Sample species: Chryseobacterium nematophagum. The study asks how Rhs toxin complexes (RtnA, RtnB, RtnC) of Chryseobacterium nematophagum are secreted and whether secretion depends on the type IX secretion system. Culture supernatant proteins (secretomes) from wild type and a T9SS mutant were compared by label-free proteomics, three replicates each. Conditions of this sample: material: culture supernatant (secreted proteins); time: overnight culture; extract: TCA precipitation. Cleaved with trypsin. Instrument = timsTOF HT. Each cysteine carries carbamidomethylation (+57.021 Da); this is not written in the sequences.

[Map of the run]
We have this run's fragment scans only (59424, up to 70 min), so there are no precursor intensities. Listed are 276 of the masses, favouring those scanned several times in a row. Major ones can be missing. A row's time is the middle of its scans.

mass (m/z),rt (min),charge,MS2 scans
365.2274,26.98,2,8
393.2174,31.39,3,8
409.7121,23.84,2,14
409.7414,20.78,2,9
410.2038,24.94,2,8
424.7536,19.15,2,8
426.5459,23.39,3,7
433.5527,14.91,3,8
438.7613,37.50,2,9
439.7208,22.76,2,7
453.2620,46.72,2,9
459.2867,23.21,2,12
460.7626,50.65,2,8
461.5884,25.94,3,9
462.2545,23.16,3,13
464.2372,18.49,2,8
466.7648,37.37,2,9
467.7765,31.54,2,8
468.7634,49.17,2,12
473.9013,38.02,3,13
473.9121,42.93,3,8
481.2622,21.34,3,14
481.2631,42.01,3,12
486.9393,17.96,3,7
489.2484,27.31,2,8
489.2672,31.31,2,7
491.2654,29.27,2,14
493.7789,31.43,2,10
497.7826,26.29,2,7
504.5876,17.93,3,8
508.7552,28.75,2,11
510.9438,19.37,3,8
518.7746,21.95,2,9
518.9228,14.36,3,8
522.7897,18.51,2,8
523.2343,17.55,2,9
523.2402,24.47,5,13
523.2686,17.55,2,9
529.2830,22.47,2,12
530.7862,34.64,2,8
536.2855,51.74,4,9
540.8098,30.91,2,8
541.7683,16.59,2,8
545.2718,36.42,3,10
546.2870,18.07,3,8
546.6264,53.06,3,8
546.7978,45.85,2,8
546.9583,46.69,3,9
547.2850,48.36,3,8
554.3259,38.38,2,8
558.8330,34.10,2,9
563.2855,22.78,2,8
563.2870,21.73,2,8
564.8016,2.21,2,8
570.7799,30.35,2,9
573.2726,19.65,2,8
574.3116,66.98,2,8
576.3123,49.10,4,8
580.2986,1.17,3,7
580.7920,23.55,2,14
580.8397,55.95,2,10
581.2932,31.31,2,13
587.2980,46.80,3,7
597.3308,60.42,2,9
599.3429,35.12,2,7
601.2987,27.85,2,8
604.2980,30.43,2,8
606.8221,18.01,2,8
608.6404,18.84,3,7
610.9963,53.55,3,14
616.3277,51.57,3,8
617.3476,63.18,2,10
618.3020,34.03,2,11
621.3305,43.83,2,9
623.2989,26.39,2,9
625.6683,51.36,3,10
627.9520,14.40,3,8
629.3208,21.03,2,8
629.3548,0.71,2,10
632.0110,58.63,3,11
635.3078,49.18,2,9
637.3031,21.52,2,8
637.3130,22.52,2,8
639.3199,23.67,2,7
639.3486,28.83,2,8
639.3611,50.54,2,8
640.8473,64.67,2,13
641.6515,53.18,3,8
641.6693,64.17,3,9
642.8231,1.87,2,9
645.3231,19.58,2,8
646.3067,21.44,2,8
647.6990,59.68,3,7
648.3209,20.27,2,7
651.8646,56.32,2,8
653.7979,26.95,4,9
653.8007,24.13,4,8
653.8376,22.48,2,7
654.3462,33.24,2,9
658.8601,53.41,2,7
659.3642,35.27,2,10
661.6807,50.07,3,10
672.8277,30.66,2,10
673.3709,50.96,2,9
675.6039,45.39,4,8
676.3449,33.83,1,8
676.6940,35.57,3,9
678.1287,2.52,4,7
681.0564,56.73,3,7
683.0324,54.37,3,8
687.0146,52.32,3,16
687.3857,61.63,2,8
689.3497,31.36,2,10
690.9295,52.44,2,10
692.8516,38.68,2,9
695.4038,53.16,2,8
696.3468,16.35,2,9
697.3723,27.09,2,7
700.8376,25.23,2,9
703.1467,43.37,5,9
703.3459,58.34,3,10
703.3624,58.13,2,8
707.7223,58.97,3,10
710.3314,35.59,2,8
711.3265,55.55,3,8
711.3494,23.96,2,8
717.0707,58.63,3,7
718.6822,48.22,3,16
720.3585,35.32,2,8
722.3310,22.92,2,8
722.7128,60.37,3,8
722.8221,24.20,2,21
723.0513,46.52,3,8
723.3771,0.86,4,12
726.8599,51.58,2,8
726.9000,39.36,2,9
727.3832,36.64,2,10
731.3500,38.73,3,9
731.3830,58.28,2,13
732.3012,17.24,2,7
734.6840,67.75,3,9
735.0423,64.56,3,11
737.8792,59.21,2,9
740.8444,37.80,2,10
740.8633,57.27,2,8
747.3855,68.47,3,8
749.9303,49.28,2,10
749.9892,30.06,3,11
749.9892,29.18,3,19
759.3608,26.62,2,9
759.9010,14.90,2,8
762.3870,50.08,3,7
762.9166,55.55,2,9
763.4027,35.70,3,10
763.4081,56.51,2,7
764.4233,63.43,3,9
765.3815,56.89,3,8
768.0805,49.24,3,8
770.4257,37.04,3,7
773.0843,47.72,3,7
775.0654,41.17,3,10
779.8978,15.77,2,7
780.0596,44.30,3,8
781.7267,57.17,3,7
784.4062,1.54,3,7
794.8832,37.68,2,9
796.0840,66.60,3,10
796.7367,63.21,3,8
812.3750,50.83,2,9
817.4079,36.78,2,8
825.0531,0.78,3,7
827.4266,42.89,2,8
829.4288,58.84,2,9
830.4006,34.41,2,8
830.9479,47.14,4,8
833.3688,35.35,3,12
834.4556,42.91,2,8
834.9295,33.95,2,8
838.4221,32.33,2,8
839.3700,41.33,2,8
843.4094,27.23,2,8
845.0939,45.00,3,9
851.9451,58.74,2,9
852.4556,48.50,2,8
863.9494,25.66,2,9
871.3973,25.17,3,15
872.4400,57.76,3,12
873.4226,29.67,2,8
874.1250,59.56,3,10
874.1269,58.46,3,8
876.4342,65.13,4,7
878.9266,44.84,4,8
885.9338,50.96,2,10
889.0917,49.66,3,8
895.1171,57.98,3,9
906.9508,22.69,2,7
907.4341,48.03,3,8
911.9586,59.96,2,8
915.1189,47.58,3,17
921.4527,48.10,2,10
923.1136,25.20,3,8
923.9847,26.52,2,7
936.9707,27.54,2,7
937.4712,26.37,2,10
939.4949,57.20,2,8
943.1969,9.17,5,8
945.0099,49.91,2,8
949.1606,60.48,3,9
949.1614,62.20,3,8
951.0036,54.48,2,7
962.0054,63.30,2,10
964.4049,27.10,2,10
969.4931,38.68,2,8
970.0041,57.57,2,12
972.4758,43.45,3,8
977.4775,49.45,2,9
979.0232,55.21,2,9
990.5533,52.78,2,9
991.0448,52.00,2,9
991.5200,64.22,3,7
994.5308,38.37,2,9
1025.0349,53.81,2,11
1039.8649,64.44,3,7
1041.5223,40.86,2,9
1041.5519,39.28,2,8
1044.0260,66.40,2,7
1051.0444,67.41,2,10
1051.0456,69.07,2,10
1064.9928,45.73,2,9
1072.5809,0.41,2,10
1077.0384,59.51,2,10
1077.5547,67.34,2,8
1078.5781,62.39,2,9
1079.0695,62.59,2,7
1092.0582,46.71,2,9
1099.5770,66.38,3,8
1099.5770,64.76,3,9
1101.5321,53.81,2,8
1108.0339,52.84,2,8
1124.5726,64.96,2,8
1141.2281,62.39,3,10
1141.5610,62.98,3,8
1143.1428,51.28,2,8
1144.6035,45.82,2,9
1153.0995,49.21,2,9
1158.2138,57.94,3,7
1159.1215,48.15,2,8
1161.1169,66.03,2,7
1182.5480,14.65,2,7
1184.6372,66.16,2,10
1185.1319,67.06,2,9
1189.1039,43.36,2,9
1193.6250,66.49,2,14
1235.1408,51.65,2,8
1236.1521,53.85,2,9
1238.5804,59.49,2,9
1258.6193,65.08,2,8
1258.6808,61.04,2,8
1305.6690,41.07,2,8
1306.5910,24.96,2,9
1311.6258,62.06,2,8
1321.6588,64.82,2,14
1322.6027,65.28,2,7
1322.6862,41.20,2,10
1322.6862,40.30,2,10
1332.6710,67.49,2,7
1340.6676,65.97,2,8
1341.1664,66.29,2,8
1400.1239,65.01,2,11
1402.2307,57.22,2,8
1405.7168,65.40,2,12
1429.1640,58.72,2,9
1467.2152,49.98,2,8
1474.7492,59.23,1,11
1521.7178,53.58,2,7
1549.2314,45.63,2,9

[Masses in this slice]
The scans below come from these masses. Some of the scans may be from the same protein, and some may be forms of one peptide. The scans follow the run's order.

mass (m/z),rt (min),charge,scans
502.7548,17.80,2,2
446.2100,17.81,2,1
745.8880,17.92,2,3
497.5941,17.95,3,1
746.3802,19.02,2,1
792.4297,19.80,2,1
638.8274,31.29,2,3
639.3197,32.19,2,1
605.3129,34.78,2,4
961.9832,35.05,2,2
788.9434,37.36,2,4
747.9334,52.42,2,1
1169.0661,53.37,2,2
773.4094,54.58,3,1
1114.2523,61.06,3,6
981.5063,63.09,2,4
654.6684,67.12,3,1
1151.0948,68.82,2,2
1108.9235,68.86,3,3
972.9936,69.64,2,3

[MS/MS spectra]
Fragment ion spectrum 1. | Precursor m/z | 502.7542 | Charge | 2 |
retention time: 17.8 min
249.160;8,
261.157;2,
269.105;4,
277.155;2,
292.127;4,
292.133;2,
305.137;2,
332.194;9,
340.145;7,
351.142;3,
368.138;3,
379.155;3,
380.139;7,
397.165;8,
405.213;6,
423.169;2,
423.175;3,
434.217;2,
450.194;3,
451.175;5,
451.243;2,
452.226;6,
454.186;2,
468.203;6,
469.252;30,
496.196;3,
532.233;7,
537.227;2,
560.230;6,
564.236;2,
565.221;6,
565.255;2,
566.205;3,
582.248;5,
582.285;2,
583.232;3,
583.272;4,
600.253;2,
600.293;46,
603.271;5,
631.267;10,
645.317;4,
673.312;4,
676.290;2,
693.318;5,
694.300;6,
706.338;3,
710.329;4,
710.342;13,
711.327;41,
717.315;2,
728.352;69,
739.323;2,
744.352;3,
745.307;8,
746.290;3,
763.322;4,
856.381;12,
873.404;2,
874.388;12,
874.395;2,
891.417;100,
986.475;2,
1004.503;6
Putative IDs:
#1 IYQMHANK (prob. 99%)
From: Elongation factor G (fusA, A0A3M7LG00)
Peak identities: 249.160: a(2); 261.157: y(2); 269.105: internal MH; 277.155: b(2); 292.127: internal YQ; 292.133: y(5)-NH3++; 332.194: y(3); 340.145: internal MHA; 397.165: internal QMH; 405.213: b(3); 423.169: internal YQM; 451.243: y(4)-H2O; 452.226: y(4)-NH3; 454.186: internal MHAN; 468.203: internal QMHA; 469.252: y(4); 560.230: internal YQMH; 583.272: y(5)-NH3; 600.293: y(5); 645.317: a(5); 673.312: b(5); 711.327: y(6)-NH3; 728.352: y(6); 744.352: b(6); 874.388: y(7)-NH3; 891.417: y(7); 1004.503: p

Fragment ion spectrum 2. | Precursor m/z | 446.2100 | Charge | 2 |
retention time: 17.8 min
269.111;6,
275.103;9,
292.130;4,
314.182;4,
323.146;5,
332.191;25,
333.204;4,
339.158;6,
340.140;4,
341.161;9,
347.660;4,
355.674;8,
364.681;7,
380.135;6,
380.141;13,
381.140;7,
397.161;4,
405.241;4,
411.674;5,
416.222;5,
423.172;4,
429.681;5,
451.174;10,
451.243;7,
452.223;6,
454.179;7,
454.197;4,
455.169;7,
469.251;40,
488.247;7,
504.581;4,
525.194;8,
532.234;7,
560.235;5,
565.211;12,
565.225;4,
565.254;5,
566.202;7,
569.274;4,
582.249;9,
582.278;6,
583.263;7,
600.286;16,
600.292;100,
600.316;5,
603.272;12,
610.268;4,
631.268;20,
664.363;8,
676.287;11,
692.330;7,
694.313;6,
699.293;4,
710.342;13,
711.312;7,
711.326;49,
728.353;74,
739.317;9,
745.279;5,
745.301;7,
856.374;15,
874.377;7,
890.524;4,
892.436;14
Against scan 1, this peptide measures about 113.09 Da lighter. The peaks in common include that scan's y(3), y(4), y(5) and y(6). Shifted by that mass: that scan's b(3) to 292.130 (b(2) here), b(5) to 560.235 (b(4) here), b(6) to 631.268 (b(5) here).
Putative IDs:
#1 YQMHANK (prob. 99%)
From: Elongation factor G (fusA, A0A3M7LG00)
Peak identities: 275.103: b(2)-NH3; 292.130: b(2); 314.182: y(3)-H2O; 323.146: internal HAN; 332.191: y(3); 364.681: y(6)++; 423.172: b(3); 451.243: y(4)-H2O; 452.223: y(4)-NH3; 469.251: y(4); 532.234: a(4); 560.235: b(4); 583.263: y(5)-NH3; 600.292: y(5); 603.272: a(5); 631.268: b(5); 711.326: y(6)-NH3; 728.353: y(6); 745.301: b(6)

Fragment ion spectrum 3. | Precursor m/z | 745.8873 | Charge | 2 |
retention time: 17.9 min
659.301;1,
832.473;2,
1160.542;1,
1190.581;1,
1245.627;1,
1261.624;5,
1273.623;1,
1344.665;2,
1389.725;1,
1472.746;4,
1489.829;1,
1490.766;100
Putative IDs:
#1 TKADQDKMGNALAK (prob. 90%)
From: Elongation factor G (fusA, A0A3M7LG00)
Peak identities: 659.301: b(6); 832.473: y(8); 1160.542: b(11); 1190.581: y(11); 1245.627: a(12); 1261.624: y(12); 1273.623: b(12); 1344.665: b(13); 1389.725: y(13); 1490.766: p

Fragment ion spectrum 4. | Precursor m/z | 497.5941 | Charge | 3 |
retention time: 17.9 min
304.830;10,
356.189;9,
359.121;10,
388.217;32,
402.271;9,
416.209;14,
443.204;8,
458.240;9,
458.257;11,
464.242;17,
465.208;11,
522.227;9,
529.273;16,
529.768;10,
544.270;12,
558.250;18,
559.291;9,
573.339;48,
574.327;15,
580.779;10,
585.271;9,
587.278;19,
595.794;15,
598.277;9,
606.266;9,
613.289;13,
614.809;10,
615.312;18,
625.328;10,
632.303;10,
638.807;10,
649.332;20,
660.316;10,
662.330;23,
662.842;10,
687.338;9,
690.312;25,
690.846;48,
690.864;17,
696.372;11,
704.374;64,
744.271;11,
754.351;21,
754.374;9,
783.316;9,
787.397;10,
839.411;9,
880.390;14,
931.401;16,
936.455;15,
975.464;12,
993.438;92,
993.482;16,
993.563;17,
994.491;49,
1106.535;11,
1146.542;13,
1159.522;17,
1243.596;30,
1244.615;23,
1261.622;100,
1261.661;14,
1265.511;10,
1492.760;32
Putative IDs:
#1 TKADQDKMGNALAK (prob. 99%)
From: Elongation factor G (fusA, A0A3M7LG00)
Peak identities: 359.121: internal DQD; 388.217: a(4); 402.271: y(4); 416.209: b(4); 529.273: y(10)-H2O++; 529.768: y(10)-NH3++; 544.270: b(5); 573.339: y(6); 580.779: b(11)++; 587.278: y(11)-NH3++; 595.794: y(11)++; 687.338: y(7)-NH3; 704.374: y(7); 787.397: b(7); 975.464: b(9); 1243.596: y(12)-H2O; 1244.615: y(12)-NH3; 1261.622: y(12)

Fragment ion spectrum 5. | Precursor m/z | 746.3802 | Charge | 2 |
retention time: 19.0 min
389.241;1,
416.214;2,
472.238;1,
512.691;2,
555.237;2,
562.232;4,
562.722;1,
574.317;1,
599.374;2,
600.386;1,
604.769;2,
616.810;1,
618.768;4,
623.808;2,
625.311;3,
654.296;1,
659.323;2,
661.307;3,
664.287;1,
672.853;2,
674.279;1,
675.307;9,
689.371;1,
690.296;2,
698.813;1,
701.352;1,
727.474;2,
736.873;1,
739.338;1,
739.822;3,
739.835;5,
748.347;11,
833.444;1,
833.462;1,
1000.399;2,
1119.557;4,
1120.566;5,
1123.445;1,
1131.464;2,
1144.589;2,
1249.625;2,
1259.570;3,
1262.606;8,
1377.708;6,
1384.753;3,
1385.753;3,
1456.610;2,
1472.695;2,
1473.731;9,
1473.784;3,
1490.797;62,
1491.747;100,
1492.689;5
Putative IDs: not identified

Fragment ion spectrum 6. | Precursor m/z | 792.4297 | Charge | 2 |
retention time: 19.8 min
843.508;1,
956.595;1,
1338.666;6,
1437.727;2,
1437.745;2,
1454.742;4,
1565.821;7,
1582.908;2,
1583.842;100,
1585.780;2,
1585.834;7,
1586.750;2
Putative IDs:
#1 PNTDAEITRKPDVK (prob. 90%)
From: Elongation factor G (fusA, A0A3M7LG00)
Peak identities: 843.508: y(7); 956.595: y(8); 1338.666: b(12); 1437.727: b(13); 1583.842: p

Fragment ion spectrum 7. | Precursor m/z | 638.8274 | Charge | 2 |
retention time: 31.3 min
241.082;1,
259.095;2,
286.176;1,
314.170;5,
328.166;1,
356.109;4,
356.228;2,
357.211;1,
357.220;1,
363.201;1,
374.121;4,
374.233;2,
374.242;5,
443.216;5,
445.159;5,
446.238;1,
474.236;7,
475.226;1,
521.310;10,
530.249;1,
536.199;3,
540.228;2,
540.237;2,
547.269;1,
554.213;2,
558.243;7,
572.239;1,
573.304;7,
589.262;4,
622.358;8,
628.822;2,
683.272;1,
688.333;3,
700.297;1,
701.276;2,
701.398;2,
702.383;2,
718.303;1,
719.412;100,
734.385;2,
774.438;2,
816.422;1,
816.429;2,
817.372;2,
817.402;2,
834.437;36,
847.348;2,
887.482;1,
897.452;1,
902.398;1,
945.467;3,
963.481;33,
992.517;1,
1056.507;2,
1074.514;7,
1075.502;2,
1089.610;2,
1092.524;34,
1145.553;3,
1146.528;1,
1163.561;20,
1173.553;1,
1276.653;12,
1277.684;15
Putative IDs:
#1 LAEEDPTFQVK (prob. 99%)
From: Elongation factor G (fusA, A0A3M7LG00)
Peak identities: 241.082: internal EE-H2O; 259.095: internal EE; 286.176: a(3); 314.170: b(3); 356.109: internal EED-H2O; 356.228: y(3)-H2O; 357.211: y(3)-NH3; 374.121: internal EED; 374.242: y(3); 443.216: b(4); 445.159: internal AEED; 474.236: internal PTFQ; 521.310: y(4); 530.249: a(5); 540.228: b(5)-H2O; 558.243: b(5); 573.304: internal PTFQV; 622.358: y(5); 701.398: y(6)-H2O; 702.383: y(6)-NH3; 719.412: y(6); 816.422: y(7)-H2O; 834.437: y(7); 945.467: y(8)-H2O; 963.481: y(8); 1074.514: y(9)-H2O; 1075.502: y(9)-NH3; 1092.524: y(9); 1145.553: y(10)-H2O; 1146.528: y(10)-NH3; 1163.561: y(10); 1276.653: p

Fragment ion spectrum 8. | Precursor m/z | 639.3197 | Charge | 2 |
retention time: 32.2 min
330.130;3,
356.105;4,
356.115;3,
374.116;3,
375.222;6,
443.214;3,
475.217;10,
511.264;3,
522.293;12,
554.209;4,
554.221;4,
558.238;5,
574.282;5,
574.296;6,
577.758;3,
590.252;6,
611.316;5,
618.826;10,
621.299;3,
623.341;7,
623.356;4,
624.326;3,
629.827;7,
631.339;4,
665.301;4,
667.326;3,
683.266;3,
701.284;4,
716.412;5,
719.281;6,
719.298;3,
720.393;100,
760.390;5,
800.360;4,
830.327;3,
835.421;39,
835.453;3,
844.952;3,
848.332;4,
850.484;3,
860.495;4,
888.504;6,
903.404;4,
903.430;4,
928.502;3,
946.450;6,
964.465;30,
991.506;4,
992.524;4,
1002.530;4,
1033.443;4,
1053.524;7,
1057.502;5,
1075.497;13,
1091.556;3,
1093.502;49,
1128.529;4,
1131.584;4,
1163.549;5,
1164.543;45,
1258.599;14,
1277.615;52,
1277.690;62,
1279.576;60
Compared with scan 7, this peptide measures about 0.98 Da heavier. The peaks in common include scan 7's b(4) and b(5). Shifted by that mass: that scan's y(3) to 375.222, y(4) to 522.293, y(5) to 623.341, y(6) to 720.393, y(7) to 835.421.
Putative IDs:
#1 LAEEDPTFQ(+0.98)VK (prob. 98%)
From: Elongation factor G (fusA, A0A3M7LG00)
Peak identities: 330.130: internal AEE; 375.222: y(3); 443.214: b(4); 475.217: internal PTFQ(+0.98); 522.293: y(4); 558.238: b(5); 623.341: y(5); 720.393: y(6); 835.421: y(7); 903.404: b(8); 946.450: y(8)-H2O; 964.465: y(8); 1075.497: y(9)-H2O; 1093.502: y(9); 1164.543: y(10)

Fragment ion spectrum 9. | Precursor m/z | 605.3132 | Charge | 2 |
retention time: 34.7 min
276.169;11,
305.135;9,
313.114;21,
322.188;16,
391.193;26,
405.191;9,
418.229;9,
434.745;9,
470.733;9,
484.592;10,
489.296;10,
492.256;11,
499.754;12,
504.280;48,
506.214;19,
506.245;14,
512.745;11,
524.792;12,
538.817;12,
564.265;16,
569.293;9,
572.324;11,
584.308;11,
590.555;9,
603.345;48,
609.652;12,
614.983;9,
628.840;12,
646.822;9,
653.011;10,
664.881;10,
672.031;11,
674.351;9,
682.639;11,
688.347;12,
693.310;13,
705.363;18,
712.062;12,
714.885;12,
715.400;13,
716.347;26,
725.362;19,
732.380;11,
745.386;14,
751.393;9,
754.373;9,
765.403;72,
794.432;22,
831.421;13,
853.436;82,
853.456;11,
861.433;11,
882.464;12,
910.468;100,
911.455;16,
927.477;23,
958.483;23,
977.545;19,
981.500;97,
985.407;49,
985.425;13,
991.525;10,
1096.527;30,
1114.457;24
Putative IDs:
#1 LDAGSYVLN(+0.98)TR (prob. 98%)
From: Elongation factor G (fusA, A0A3M7LG00)
Peak identities: 276.169: y(2); 391.193: y(3); 504.280: y(4); 603.345: y(5); 853.436: y(7); 910.468: y(8); 981.500: y(9); 1096.527: y(10)

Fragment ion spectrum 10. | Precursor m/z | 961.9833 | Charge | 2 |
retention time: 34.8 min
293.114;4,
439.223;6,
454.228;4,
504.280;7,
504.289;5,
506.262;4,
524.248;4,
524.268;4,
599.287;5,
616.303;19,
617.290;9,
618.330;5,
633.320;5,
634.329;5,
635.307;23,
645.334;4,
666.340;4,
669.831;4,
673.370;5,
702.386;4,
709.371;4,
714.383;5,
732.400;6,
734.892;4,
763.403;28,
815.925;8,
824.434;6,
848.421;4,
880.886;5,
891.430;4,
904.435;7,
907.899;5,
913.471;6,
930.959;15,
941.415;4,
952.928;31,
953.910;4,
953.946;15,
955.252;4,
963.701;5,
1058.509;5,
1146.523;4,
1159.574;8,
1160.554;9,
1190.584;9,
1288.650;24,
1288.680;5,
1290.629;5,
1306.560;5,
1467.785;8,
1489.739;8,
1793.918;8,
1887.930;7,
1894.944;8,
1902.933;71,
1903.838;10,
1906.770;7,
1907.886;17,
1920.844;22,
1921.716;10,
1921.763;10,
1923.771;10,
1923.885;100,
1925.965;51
Putative IDs:
#1 EFKVEVNQ(+0.98)GQPQVEYK (prob. 20%)
#2 EFKVEVN(+0.98)QGQPQVEYK (prob. 15%)
#3 EFKVEVNQGQPQVEYK isolated at M+1 (prob. 15%)
#4 EFKVEVNQGQ(+0.98)PQVEYK (prob. 10%)
From: Elongation factor G (fusA, A0A3M7LG00), if the peptide is right
Peak identities, taking the likeliest candidate: 439.223: y(3); 504.280: b(4); 616.303: b(5)-NH3; 633.320: b(5); 666.340: y(5); 714.383: b(6)-H2O; 732.400: b(6); 763.403: y(6); 1160.554: b(10); 1290.629: y(11); 1793.918: y(15)

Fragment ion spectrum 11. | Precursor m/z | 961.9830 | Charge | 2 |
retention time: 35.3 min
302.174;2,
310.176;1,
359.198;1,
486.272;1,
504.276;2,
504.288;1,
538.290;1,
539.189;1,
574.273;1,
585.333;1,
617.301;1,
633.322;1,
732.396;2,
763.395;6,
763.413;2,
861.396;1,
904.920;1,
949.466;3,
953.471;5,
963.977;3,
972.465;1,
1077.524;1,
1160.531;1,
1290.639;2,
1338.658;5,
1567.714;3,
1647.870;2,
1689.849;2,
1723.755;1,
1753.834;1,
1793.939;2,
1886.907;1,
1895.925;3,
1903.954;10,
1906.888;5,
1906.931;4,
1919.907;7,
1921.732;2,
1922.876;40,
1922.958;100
Putative IDs:
#1 EFKVEVNQGQ(+0.98)PQVEYK (prob. 80%)
#2 EFKVEVNQ(+0.98)GQPQVEYK (prob. 5%)
From: Elongation factor G (fusA, A0A3M7LG00)
Peak identities, taking the likeliest candidate: 310.176: y(2); 486.272: b(4)-H2O; 504.276: b(4); 538.290: y(4); 633.322: b(5); 732.396: b(6); 763.395: y(6); 949.466: y(8); 953.471: p-NH3++; 1077.524: y(9); 1290.639: y(11); 1793.939: y(15); 1922.958: p

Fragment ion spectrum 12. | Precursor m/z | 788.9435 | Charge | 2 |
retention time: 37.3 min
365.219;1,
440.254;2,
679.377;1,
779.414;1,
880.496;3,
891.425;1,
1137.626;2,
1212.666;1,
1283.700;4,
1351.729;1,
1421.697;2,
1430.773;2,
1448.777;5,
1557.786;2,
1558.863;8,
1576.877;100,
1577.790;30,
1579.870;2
Putative IDs:
#1 KPDVKEPFSALAFK (prob. 90%)
From: Elongation factor G (fusA, A0A3M7LG00)
Peak identities: 365.219: y(3); 440.254: b(4); 679.377: b(6)-H2O; 880.496: y(8); 1137.626: y(10); 1212.666: b(11); 1283.700: b(12); 1351.729: y(12); 1430.773: b(13); 1448.777: y(13); 1576.877: p

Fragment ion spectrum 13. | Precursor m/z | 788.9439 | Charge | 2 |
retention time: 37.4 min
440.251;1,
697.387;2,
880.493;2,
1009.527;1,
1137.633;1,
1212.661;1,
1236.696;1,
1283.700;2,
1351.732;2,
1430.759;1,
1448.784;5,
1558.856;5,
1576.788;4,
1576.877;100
Same precursor as scan 12 and at about the same time. Shared peaks include scan 12's b(4), b(11), b(12), b(13), y(8), y(10), y(12) and y(13).
Putative IDs:
#1 KPDVKEPFSALAFK (prob. 99%)
From: Elongation factor G (fusA, A0A3M7LG00)
Peak identities: 440.251: b(4); 697.387: b(6); 880.493: y(8); 1009.527: y(9); 1137.633: y(10); 1212.661: b(11); 1236.696: y(11); 1283.700: b(12); 1351.732: y(12); 1430.759: b(13); 1448.784: y(13); 1576.877: p

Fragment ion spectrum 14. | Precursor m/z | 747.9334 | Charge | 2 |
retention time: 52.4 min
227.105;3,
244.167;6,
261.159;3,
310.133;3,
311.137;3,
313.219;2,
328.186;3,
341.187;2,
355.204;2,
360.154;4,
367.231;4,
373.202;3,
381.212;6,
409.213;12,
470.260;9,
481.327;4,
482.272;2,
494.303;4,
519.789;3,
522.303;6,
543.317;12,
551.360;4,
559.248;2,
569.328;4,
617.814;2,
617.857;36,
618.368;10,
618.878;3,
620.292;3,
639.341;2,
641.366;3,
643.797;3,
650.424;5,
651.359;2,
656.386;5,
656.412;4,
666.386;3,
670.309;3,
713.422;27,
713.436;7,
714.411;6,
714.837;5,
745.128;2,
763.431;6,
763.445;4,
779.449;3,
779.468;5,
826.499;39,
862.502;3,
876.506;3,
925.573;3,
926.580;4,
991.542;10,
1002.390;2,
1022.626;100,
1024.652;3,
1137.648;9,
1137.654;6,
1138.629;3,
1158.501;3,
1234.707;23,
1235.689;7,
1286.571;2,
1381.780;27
Putative IDs:
#1 IFPDPVIGIAVEPK (prob. 99%)
From: Elongation factor G (fusA, A0A3M7LG00)
Peak identities: 227.105: internal EP; 244.167: y(2); 261.159: b(2); 355.204: y(3)-H2O; 360.154: internal FPD; 367.231: internal PVIG; 373.202: y(3); 543.317: y(5); 551.360: internal PVIGIA; 569.328: y(11)++; 617.857: y(12)++; 651.359: b(6)-H2O; 656.386: y(6); 713.422: y(7); 826.499: y(8); 925.573: y(9); 1022.626: y(10); 1137.654: y(11); 1234.707: y(12); 1381.780: y(13)

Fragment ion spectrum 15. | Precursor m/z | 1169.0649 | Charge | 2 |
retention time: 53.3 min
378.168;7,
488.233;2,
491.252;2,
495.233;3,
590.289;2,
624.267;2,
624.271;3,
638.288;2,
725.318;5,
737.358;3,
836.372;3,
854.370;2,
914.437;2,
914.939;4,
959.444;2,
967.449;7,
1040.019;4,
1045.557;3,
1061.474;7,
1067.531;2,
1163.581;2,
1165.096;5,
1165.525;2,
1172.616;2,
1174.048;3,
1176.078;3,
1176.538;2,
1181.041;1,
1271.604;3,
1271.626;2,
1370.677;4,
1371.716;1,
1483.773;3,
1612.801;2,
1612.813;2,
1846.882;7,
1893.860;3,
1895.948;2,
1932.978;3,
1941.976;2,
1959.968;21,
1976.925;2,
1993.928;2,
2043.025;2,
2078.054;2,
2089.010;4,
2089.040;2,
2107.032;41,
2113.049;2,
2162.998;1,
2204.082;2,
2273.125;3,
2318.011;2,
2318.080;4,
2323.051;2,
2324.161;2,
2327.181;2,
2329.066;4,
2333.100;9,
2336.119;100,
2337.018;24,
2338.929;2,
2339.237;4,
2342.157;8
Putative IDs:
#1 TGDTLSDEKNPIVLESM(+15.99)IFPD (prob. 99%)
From: Elongation factor G (fusA, A0A3M7LG00)
Peak identities: 378.168: y(3); 488.233: b(5); 491.252: y(4); 638.288: y(5); 725.318: y(6); 854.370: y(7); 914.939: b(17)-H2O++; 967.449: y(8); 1061.474: b(10); 1271.604: b(12); 1370.677: b(13); 1483.773: b(14); 1612.801: b(15); 1846.882: b(17); 1941.976: b(18)-H2O; 1959.968: b(18); 2043.025: b(19)-CH4SO; 2089.010: b(19)-H2O; 2107.032: b(19); 2204.082: b(20)

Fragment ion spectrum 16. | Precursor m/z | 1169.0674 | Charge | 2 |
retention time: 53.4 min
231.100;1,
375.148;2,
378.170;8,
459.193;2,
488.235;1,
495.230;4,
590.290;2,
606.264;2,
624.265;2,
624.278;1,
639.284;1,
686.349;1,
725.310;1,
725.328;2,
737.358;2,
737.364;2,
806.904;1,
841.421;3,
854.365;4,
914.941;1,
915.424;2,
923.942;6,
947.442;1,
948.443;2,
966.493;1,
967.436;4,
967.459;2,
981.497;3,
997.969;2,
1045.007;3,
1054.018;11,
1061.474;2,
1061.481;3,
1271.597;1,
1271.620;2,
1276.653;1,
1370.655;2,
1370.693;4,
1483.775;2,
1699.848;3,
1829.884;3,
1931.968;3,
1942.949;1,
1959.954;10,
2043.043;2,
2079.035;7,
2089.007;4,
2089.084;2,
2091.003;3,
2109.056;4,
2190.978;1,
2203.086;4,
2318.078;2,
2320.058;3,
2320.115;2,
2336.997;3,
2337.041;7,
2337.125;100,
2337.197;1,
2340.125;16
The same precursor as scan 15 and at about the same time. Shared peaks include that scan's b(12), b(13), b(14), b(18), y(3), y(6), y(7) and y(8).
Putative IDs:
#1 TGDTLSDEKNPIVLESM(+15.99)IFPD (prob. 99%)
From: Elongation factor G (fusA, A0A3M7LG00)
Peak identities: 231.100: y(2); 375.148: b(4); 378.170: y(3); 488.235: b(5); 495.230: internal SM(+15.99)IF; 725.310: y(6); 806.904: b(15)++; 841.421: b(16)-H2O++; 854.365: y(7); 914.941: b(17)-H2O++; 915.424: b(17)-NH3++; 923.942: b(17)++; 947.442: b(9); 948.443: b(9) iso1; 967.436: y(8); 1045.007: b(19)-H2O++; 1054.018: b(19)++; 1061.474: b(10); 1271.620: b(12); 1276.653: y(11); 1370.693: b(13); 1483.775: b(14); 1699.848: b(16); 1829.884: b(17)-NH3; 1931.968: a(18); 1942.949: b(18)-NH3; 1959.954: b(18); 2043.043: b(19)-CH4SO; 2089.007: b(19)-H2O; 2337.125: p

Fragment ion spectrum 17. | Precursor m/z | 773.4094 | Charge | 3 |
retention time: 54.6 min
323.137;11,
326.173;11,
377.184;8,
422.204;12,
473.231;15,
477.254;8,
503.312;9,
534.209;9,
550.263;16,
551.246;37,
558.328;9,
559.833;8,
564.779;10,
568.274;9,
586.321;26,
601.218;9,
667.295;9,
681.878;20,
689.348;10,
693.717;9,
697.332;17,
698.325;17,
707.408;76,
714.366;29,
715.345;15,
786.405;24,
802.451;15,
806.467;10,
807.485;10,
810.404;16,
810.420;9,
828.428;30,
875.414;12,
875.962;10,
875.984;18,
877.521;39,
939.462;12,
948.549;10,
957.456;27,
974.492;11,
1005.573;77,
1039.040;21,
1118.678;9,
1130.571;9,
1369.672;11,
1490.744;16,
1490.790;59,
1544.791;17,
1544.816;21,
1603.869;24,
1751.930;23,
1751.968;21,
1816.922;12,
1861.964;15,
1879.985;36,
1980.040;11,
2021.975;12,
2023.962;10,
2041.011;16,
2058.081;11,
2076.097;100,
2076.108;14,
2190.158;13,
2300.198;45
Putative IDs:
#1 QNPVEFIEAGDIGAAVGFKDIK (prob. 99%)
From: Elongation factor G (fusA, A0A3M7LG00)
Peak identities: 323.137: b(3)-NH3; 326.173: internal PVE; 422.204: b(4)-NH3; 503.312: y(4); 550.263: b(5)-H2O; 551.246: b(5)-NH3; 559.833: y(11)++; 568.274: b(5); 586.321: internal PVEFI; 697.332: b(6)-H2O; 698.325: b(6)-NH3; 707.408: y(6); 715.345: b(6); 802.451: y(16)++; 806.467: y(7); 810.420: b(7)-H2O; 828.428: b(7); 875.962: y(17)++; 877.521: y(8); 939.462: b(8)-H2O; 948.549: y(9); 957.456: b(8); 1005.573: y(10); 1118.678: y(11); 1490.790: y(15); 1603.869: y(16); 1861.964: y(18)-H2O; 1879.985: y(18); 2041.011: b(20)-H2O; 2058.081: y(20)-H2O; 2076.097: y(20); 2190.158: y(21)

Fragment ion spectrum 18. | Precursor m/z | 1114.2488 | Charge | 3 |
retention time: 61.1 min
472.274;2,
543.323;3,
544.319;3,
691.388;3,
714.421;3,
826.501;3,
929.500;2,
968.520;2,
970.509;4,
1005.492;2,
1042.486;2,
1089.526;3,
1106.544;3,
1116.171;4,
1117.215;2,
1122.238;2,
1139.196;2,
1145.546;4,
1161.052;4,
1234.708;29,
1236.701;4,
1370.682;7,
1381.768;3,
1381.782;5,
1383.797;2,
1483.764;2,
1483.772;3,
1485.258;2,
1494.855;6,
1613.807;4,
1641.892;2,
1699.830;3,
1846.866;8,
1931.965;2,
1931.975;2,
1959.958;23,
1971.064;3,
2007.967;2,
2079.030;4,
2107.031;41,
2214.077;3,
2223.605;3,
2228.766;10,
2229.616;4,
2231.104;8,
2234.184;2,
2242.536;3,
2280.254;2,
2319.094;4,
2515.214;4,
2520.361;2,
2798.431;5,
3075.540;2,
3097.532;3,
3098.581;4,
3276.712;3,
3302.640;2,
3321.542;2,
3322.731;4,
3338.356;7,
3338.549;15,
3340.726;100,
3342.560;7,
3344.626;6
Against scan 16, the neutral mass is about 1003.60 Da heavier. Shared peaks include that scan's b(13), b(14), b(16) and b(18). Shifted by that mass: that scan's y(2) to 1234.708 (y(12) here), y(3) to 1381.768 (y(13) here), y(8) to 1971.064 (y(18) here), y(11) to 2280.254 (y(21) here).
Putative IDs:
#1 TGDTLSDEKNPIVLESM(+15.99)IFPDPVIGIAVEPK (prob. 90%)
From: Elongation factor G (fusA, A0A3M7LG00)
Peak identities: 472.274: y(4); 543.323: y(5); 691.388: y(13)++; 826.501: y(8); 929.500: y(17)++; 1234.708: y(12); 1370.682: b(13); 1381.768: y(13); 1483.764: b(14); 1483.772: y(27)++; 1494.855: y(14); 1641.892: y(15); 1699.830: b(16); 1846.866: b(17); 1931.965: a(18); 1959.958: b(18); 1971.064: y(18); 2079.030: a(19); 2107.031: b(19); 2280.254: y(21); 2319.094: b(21); 2515.214: b(23); 2798.431: b(26); 3097.532: b(29); 3340.726: p

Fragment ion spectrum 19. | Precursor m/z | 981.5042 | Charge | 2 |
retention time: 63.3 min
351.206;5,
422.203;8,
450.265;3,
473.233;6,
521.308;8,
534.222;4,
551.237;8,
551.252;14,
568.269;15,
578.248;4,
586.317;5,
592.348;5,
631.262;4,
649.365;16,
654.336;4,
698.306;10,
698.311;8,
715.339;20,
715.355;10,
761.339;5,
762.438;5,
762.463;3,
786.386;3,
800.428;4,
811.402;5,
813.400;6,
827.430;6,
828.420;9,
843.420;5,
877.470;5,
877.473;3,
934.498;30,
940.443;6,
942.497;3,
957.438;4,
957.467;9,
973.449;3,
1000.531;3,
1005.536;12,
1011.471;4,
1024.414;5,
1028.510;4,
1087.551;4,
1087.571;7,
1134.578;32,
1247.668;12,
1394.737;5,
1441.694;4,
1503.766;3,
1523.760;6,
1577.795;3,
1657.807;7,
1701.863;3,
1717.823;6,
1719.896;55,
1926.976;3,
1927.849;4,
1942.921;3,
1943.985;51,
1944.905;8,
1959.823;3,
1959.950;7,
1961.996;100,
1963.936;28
Against scan 17, the neutral mass is about 356.21 Da lighter. The peaks in common include that scan's b(5), b(6), b(7) and b(8). Moved by the same mass: that scan's y(6) to 351.206 (y(3) here), y(7) to 450.265 (y(4) here), y(8) to 521.308 (y(5) here), y(9) to 592.348 (y(6) here), y(10) to 649.365 (y(7) here).
Putative IDs:
#1 QNPVEFIEAGDIGAAVGFK (prob. 99%)
From: Elongation factor G (fusA, A0A3M7LG00)
Peak identities: 351.206: y(3); 422.203: b(4)-NH3; 450.265: y(4); 521.308: y(5); 551.252: b(5)-NH3; 568.269: b(5); 592.348: y(6); 649.365: y(7); 698.311: b(6)-NH3; 715.339: b(6); 762.463: y(8); 800.428: a(7); 811.402: b(7)-NH3; 828.420: b(7); 877.473: y(9); 934.498: y(10); 940.443: b(8)-NH3; 957.467: b(8); 1005.536: y(11); 1011.471: b(9)-NH3; 1028.510: b(9); 1134.578: y(12); 1247.668: y(13); 1394.737: y(14); 1441.694: b(14); 1523.760: y(15); 1701.863: y(17)-H2O; 1719.896: y(17); 1961.996: p

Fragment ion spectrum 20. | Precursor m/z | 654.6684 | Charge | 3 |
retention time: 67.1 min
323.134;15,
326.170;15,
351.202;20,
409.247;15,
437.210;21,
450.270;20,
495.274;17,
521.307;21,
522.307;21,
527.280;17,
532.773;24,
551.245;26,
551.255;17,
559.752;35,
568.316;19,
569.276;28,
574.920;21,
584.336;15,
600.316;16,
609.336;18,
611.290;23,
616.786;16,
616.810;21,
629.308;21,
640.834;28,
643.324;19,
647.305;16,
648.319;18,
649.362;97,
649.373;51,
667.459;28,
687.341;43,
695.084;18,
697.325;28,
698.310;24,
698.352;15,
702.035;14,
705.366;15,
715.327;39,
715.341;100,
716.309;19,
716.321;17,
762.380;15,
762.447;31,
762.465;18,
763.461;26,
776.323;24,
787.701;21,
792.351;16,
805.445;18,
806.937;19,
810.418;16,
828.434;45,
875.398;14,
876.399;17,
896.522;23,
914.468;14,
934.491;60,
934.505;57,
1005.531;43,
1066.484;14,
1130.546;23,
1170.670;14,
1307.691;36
The same neutral mass as scan 19, at another charge, but 4 min later. The peaks in common include scan 19's b(7), y(3), y(4), y(5), y(7), y(8), y(10) and y(11).
Putative IDs:
#1 QNPVEFIEAGDIGAAVGFK (prob. 99%)
From: Elongation factor G (fusA, A0A3M7LG00)
Peak identities: 323.134: b(3)-NH3; 326.170: internal PVE; 351.202: y(3); 450.270: y(4); 521.307: y(5); 551.245: b(5)-NH3; 649.362: y(7); 687.341: a(6); 697.325: b(6)-H2O; 698.310: b(6)-NH3; 715.341: b(6); 762.380: y(15)++; 762.447: y(8); 810.418: b(7)-H2O; 828.434: b(7); 934.505: y(10); 1005.531: y(11)

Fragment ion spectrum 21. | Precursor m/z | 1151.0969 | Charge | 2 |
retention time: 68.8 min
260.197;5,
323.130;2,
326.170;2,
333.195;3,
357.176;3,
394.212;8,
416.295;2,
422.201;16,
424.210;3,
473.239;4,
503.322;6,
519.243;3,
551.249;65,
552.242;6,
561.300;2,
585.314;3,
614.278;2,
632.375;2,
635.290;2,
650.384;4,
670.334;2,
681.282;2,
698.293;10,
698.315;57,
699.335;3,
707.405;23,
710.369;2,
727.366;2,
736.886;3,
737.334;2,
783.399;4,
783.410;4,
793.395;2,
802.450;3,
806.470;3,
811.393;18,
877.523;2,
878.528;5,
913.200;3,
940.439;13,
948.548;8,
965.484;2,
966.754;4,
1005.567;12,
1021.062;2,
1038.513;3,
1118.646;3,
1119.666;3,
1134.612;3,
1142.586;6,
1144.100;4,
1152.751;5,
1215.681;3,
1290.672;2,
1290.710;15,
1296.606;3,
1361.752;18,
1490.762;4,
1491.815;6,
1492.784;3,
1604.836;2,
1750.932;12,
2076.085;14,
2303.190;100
Relative to scan 17, this peptide measures about 17.03 Da lighter. The peaks in common include scan 17's y(6), y(7), y(8), y(9), y(10), y(15), y(16)++ and y(20). Moved by the same mass: scan 17's b(5) to 551.249, b(6) to 698.315, b(7) to 811.393, b(8) to 940.439.
Putative IDs:
#1 (-17.03)-QNPVEFIEAGDIGAAVGFKDIK (prob. 99%)
From: Elongation factor G (fusA, A0A3M7LG00)
Peak identities: 260.197: y(2); 323.130: b(3); 326.170: internal PVE; 357.176: internal AGDI; 422.201: b(4); 473.239: internal PVEF; 503.322: y(4); 519.243: internal EFIE; 551.249: b(5); 632.375: y(5)-H2O; 650.384: y(5); 681.282: b(6)-NH3; 698.315: b(6); 707.405: y(6); 736.886: y(15)-H2O++; 783.399: a(7); 793.395: b(7)-H2O; 802.450: y(16)++; 806.470: y(7); 811.393: b(7); 877.523: y(8); 940.439: b(8); 948.548: y(9); 1005.567: y(10); 1118.646: y(11); 1142.586: p-NH3++; 1215.681: y(12)-H2O; 1290.710: y(13); 1296.606: b(12); 1361.752: y(14); 1490.762: y(15); 1750.932: y(17); 2076.085: y(20)

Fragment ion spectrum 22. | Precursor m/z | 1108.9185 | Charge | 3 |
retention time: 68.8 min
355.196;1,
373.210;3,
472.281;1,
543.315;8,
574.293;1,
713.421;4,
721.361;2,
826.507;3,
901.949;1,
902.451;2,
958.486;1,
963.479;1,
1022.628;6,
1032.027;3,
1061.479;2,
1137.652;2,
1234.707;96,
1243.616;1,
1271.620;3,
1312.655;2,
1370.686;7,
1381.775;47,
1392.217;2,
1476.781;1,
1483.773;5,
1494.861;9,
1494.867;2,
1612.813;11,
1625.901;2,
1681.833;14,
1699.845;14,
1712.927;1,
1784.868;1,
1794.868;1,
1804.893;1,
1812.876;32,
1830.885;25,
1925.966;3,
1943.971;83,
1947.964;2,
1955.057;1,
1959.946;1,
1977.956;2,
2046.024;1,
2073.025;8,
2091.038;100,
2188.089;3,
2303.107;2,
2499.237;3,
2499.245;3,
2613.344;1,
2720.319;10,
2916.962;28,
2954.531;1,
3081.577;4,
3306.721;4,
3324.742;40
Compared with scan 18, the neutral mass is about 15.99 Da lighter. Shared peaks include that scan's b(14), b(16), y(4), y(5), y(8), y(12), y(13) and y(14). Moved by the same mass: scan 18's b(17) to 1830.885, b(18) to 1943.971, b(19) to 2091.038, b(21) to 2303.107, b(23) to 2499.237.
Putative IDs:
#1 TGDTLSDEKNPIVLESMIFPDPVIGIAVEPK (prob. 99%)
From: Elongation factor G (fusA, A0A3M7LG00)
Peak identities: 355.196: y(3)-H2O; 373.210: y(3); 472.281: y(4); 543.315: y(5); 713.421: y(7); 826.507: y(8); 963.479: b(18)-H2O++; 1022.628: y(10); 1061.479: b(10); 1137.652: y(11); 1234.707: y(12); 1243.616: a(12); 1271.620: b(12); 1370.686: b(13); 1381.775: y(13); 1476.781: b(28)++; 1483.773: b(14); 1494.861: y(14); 1612.813: b(15); 1625.901: y(15); 1681.833: b(16)-H2O; 1699.845: b(16); 1712.927: y(16); 1812.876: b(17)-H2O; 1830.885: b(17); 1925.966: b(18)-H2O; 1943.971: b(18); 1955.057: y(18); 2073.025: b(19)-H2O; 2091.038: b(19); 2188.089: b(20); 2303.107: b(21); 2499.237: b(23); 3081.577: b(29); 3324.742: p

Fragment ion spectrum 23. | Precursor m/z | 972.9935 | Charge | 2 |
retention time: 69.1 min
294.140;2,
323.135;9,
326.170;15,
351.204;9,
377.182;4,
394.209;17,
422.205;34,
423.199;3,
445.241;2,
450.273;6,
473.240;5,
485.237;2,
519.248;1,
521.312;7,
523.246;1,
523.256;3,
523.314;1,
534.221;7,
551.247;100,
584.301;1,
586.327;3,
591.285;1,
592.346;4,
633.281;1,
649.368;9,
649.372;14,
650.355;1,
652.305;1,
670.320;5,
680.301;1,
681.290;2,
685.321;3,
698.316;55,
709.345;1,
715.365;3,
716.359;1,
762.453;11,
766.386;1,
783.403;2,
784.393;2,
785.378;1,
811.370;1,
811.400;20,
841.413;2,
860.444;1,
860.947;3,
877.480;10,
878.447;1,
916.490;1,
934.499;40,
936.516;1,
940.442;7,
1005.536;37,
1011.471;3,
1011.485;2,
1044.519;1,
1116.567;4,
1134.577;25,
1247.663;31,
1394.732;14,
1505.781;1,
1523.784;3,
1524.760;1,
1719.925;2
Relative to scan 20, the neutral mass is about 17.01 Da lighter. Recurring here: scan 20's y(3), y(4), y(5), y(7), y(8), y(10) and y(11). Moved by the same mass: that scan's b(6) to 698.316.
Putative IDs:
#1 (-17.03)-QNPVEFIEAGDIGAAVGFK (prob. 99%)
From: Elongation factor G (fusA, A0A3M7LG00)
Peak identities: 323.135: b(3); 326.170: internal PVE; 351.204: y(3); 394.209: a(4); 422.205: b(4); 450.273: y(4); 473.240: internal PVEF; 519.248: internal EFIE; 521.312: y(5); 523.256: a(5); 534.221: b(5)-NH3; 551.247: b(5); 586.327: internal PVEFI; 592.346: y(6); 649.368: y(7); 670.320: a(6); 680.301: b(6)-H2O; 681.290: b(6)-NH3; 698.316: b(6); 715.365: internal PVEFIE; 762.453: y(8); 783.403: a(7); 811.400: b(7); 860.444: y(17)++; 877.480: y(9); 916.490: y(10)-H2O; 934.499: y(10); 940.442: b(8); 1005.536: y(11); 1011.471: b(9); 1116.567: y(12)-H2O; 1134.577: y(12); 1247.663: y(13); 1394.732: y(14); 1505.781: y(15)-H2O; 1523.784: y(15)

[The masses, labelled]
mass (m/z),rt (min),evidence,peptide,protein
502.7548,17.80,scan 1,IYQMHANK,fusA
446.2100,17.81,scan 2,YQMHANK,fusA
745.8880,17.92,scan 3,TKADQDKMGNALAK,fusA
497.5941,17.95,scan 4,TKADQDKMGNALAK,fusA
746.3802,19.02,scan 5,not assigned,-
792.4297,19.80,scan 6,PNTDAEITRKPDVK,fusA
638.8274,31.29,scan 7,LAEEDPTFQVK,fusA
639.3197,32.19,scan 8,LAEEDPTFQ(+0.98)VK,fusA
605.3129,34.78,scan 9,LDAGSYVLN(+0.98)TR,fusA
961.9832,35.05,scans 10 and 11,EFKVEVNQGQ(+0.98)PQVEYK (site uncertain),fusA
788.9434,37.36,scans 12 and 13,KPDVKEPFSALAFK,fusA
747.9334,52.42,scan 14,IFPDPVIGIAVEPK,fusA
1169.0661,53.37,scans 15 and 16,TGDTLSDEKNPIVLESM(+15.99)IFPD,fusA
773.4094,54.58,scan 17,QNPVEFIEAGDIGAAVGFKDIK,fusA
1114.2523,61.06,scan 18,TGDTLSDEKNPIVLESM(+15.99)IFPDPVIGIAVEPK,fusA
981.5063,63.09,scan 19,QNPVEFIEAGDIGAAVGFK,fusA
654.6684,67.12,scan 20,QNPVEFIEAGDIGAAVGFK,fusA
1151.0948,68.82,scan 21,(-17.03)-QNPVEFIEAGDIGAAVGFKDIK,fusA
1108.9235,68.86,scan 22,TGDTLSDEKNPIVLESMIFPDPVIGIAVEPK,fusA
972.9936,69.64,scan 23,(-17.03)-QNPVEFIEAGDIGAAVGFK,fusA

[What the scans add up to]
- Scans 1, 2, 3, 4, 6, 7, 8, 9, 11, 12, 13, 14, 15, 16, 17, 18, 19, 20, 21, 22 and 23: 13 peptides of Elongation factor G (fusA, A0A3M7LG00). These scans cover residues 305-327, 347-357, 367-452 and 480-495 of its 705 residues. Scan 10 may belong here too.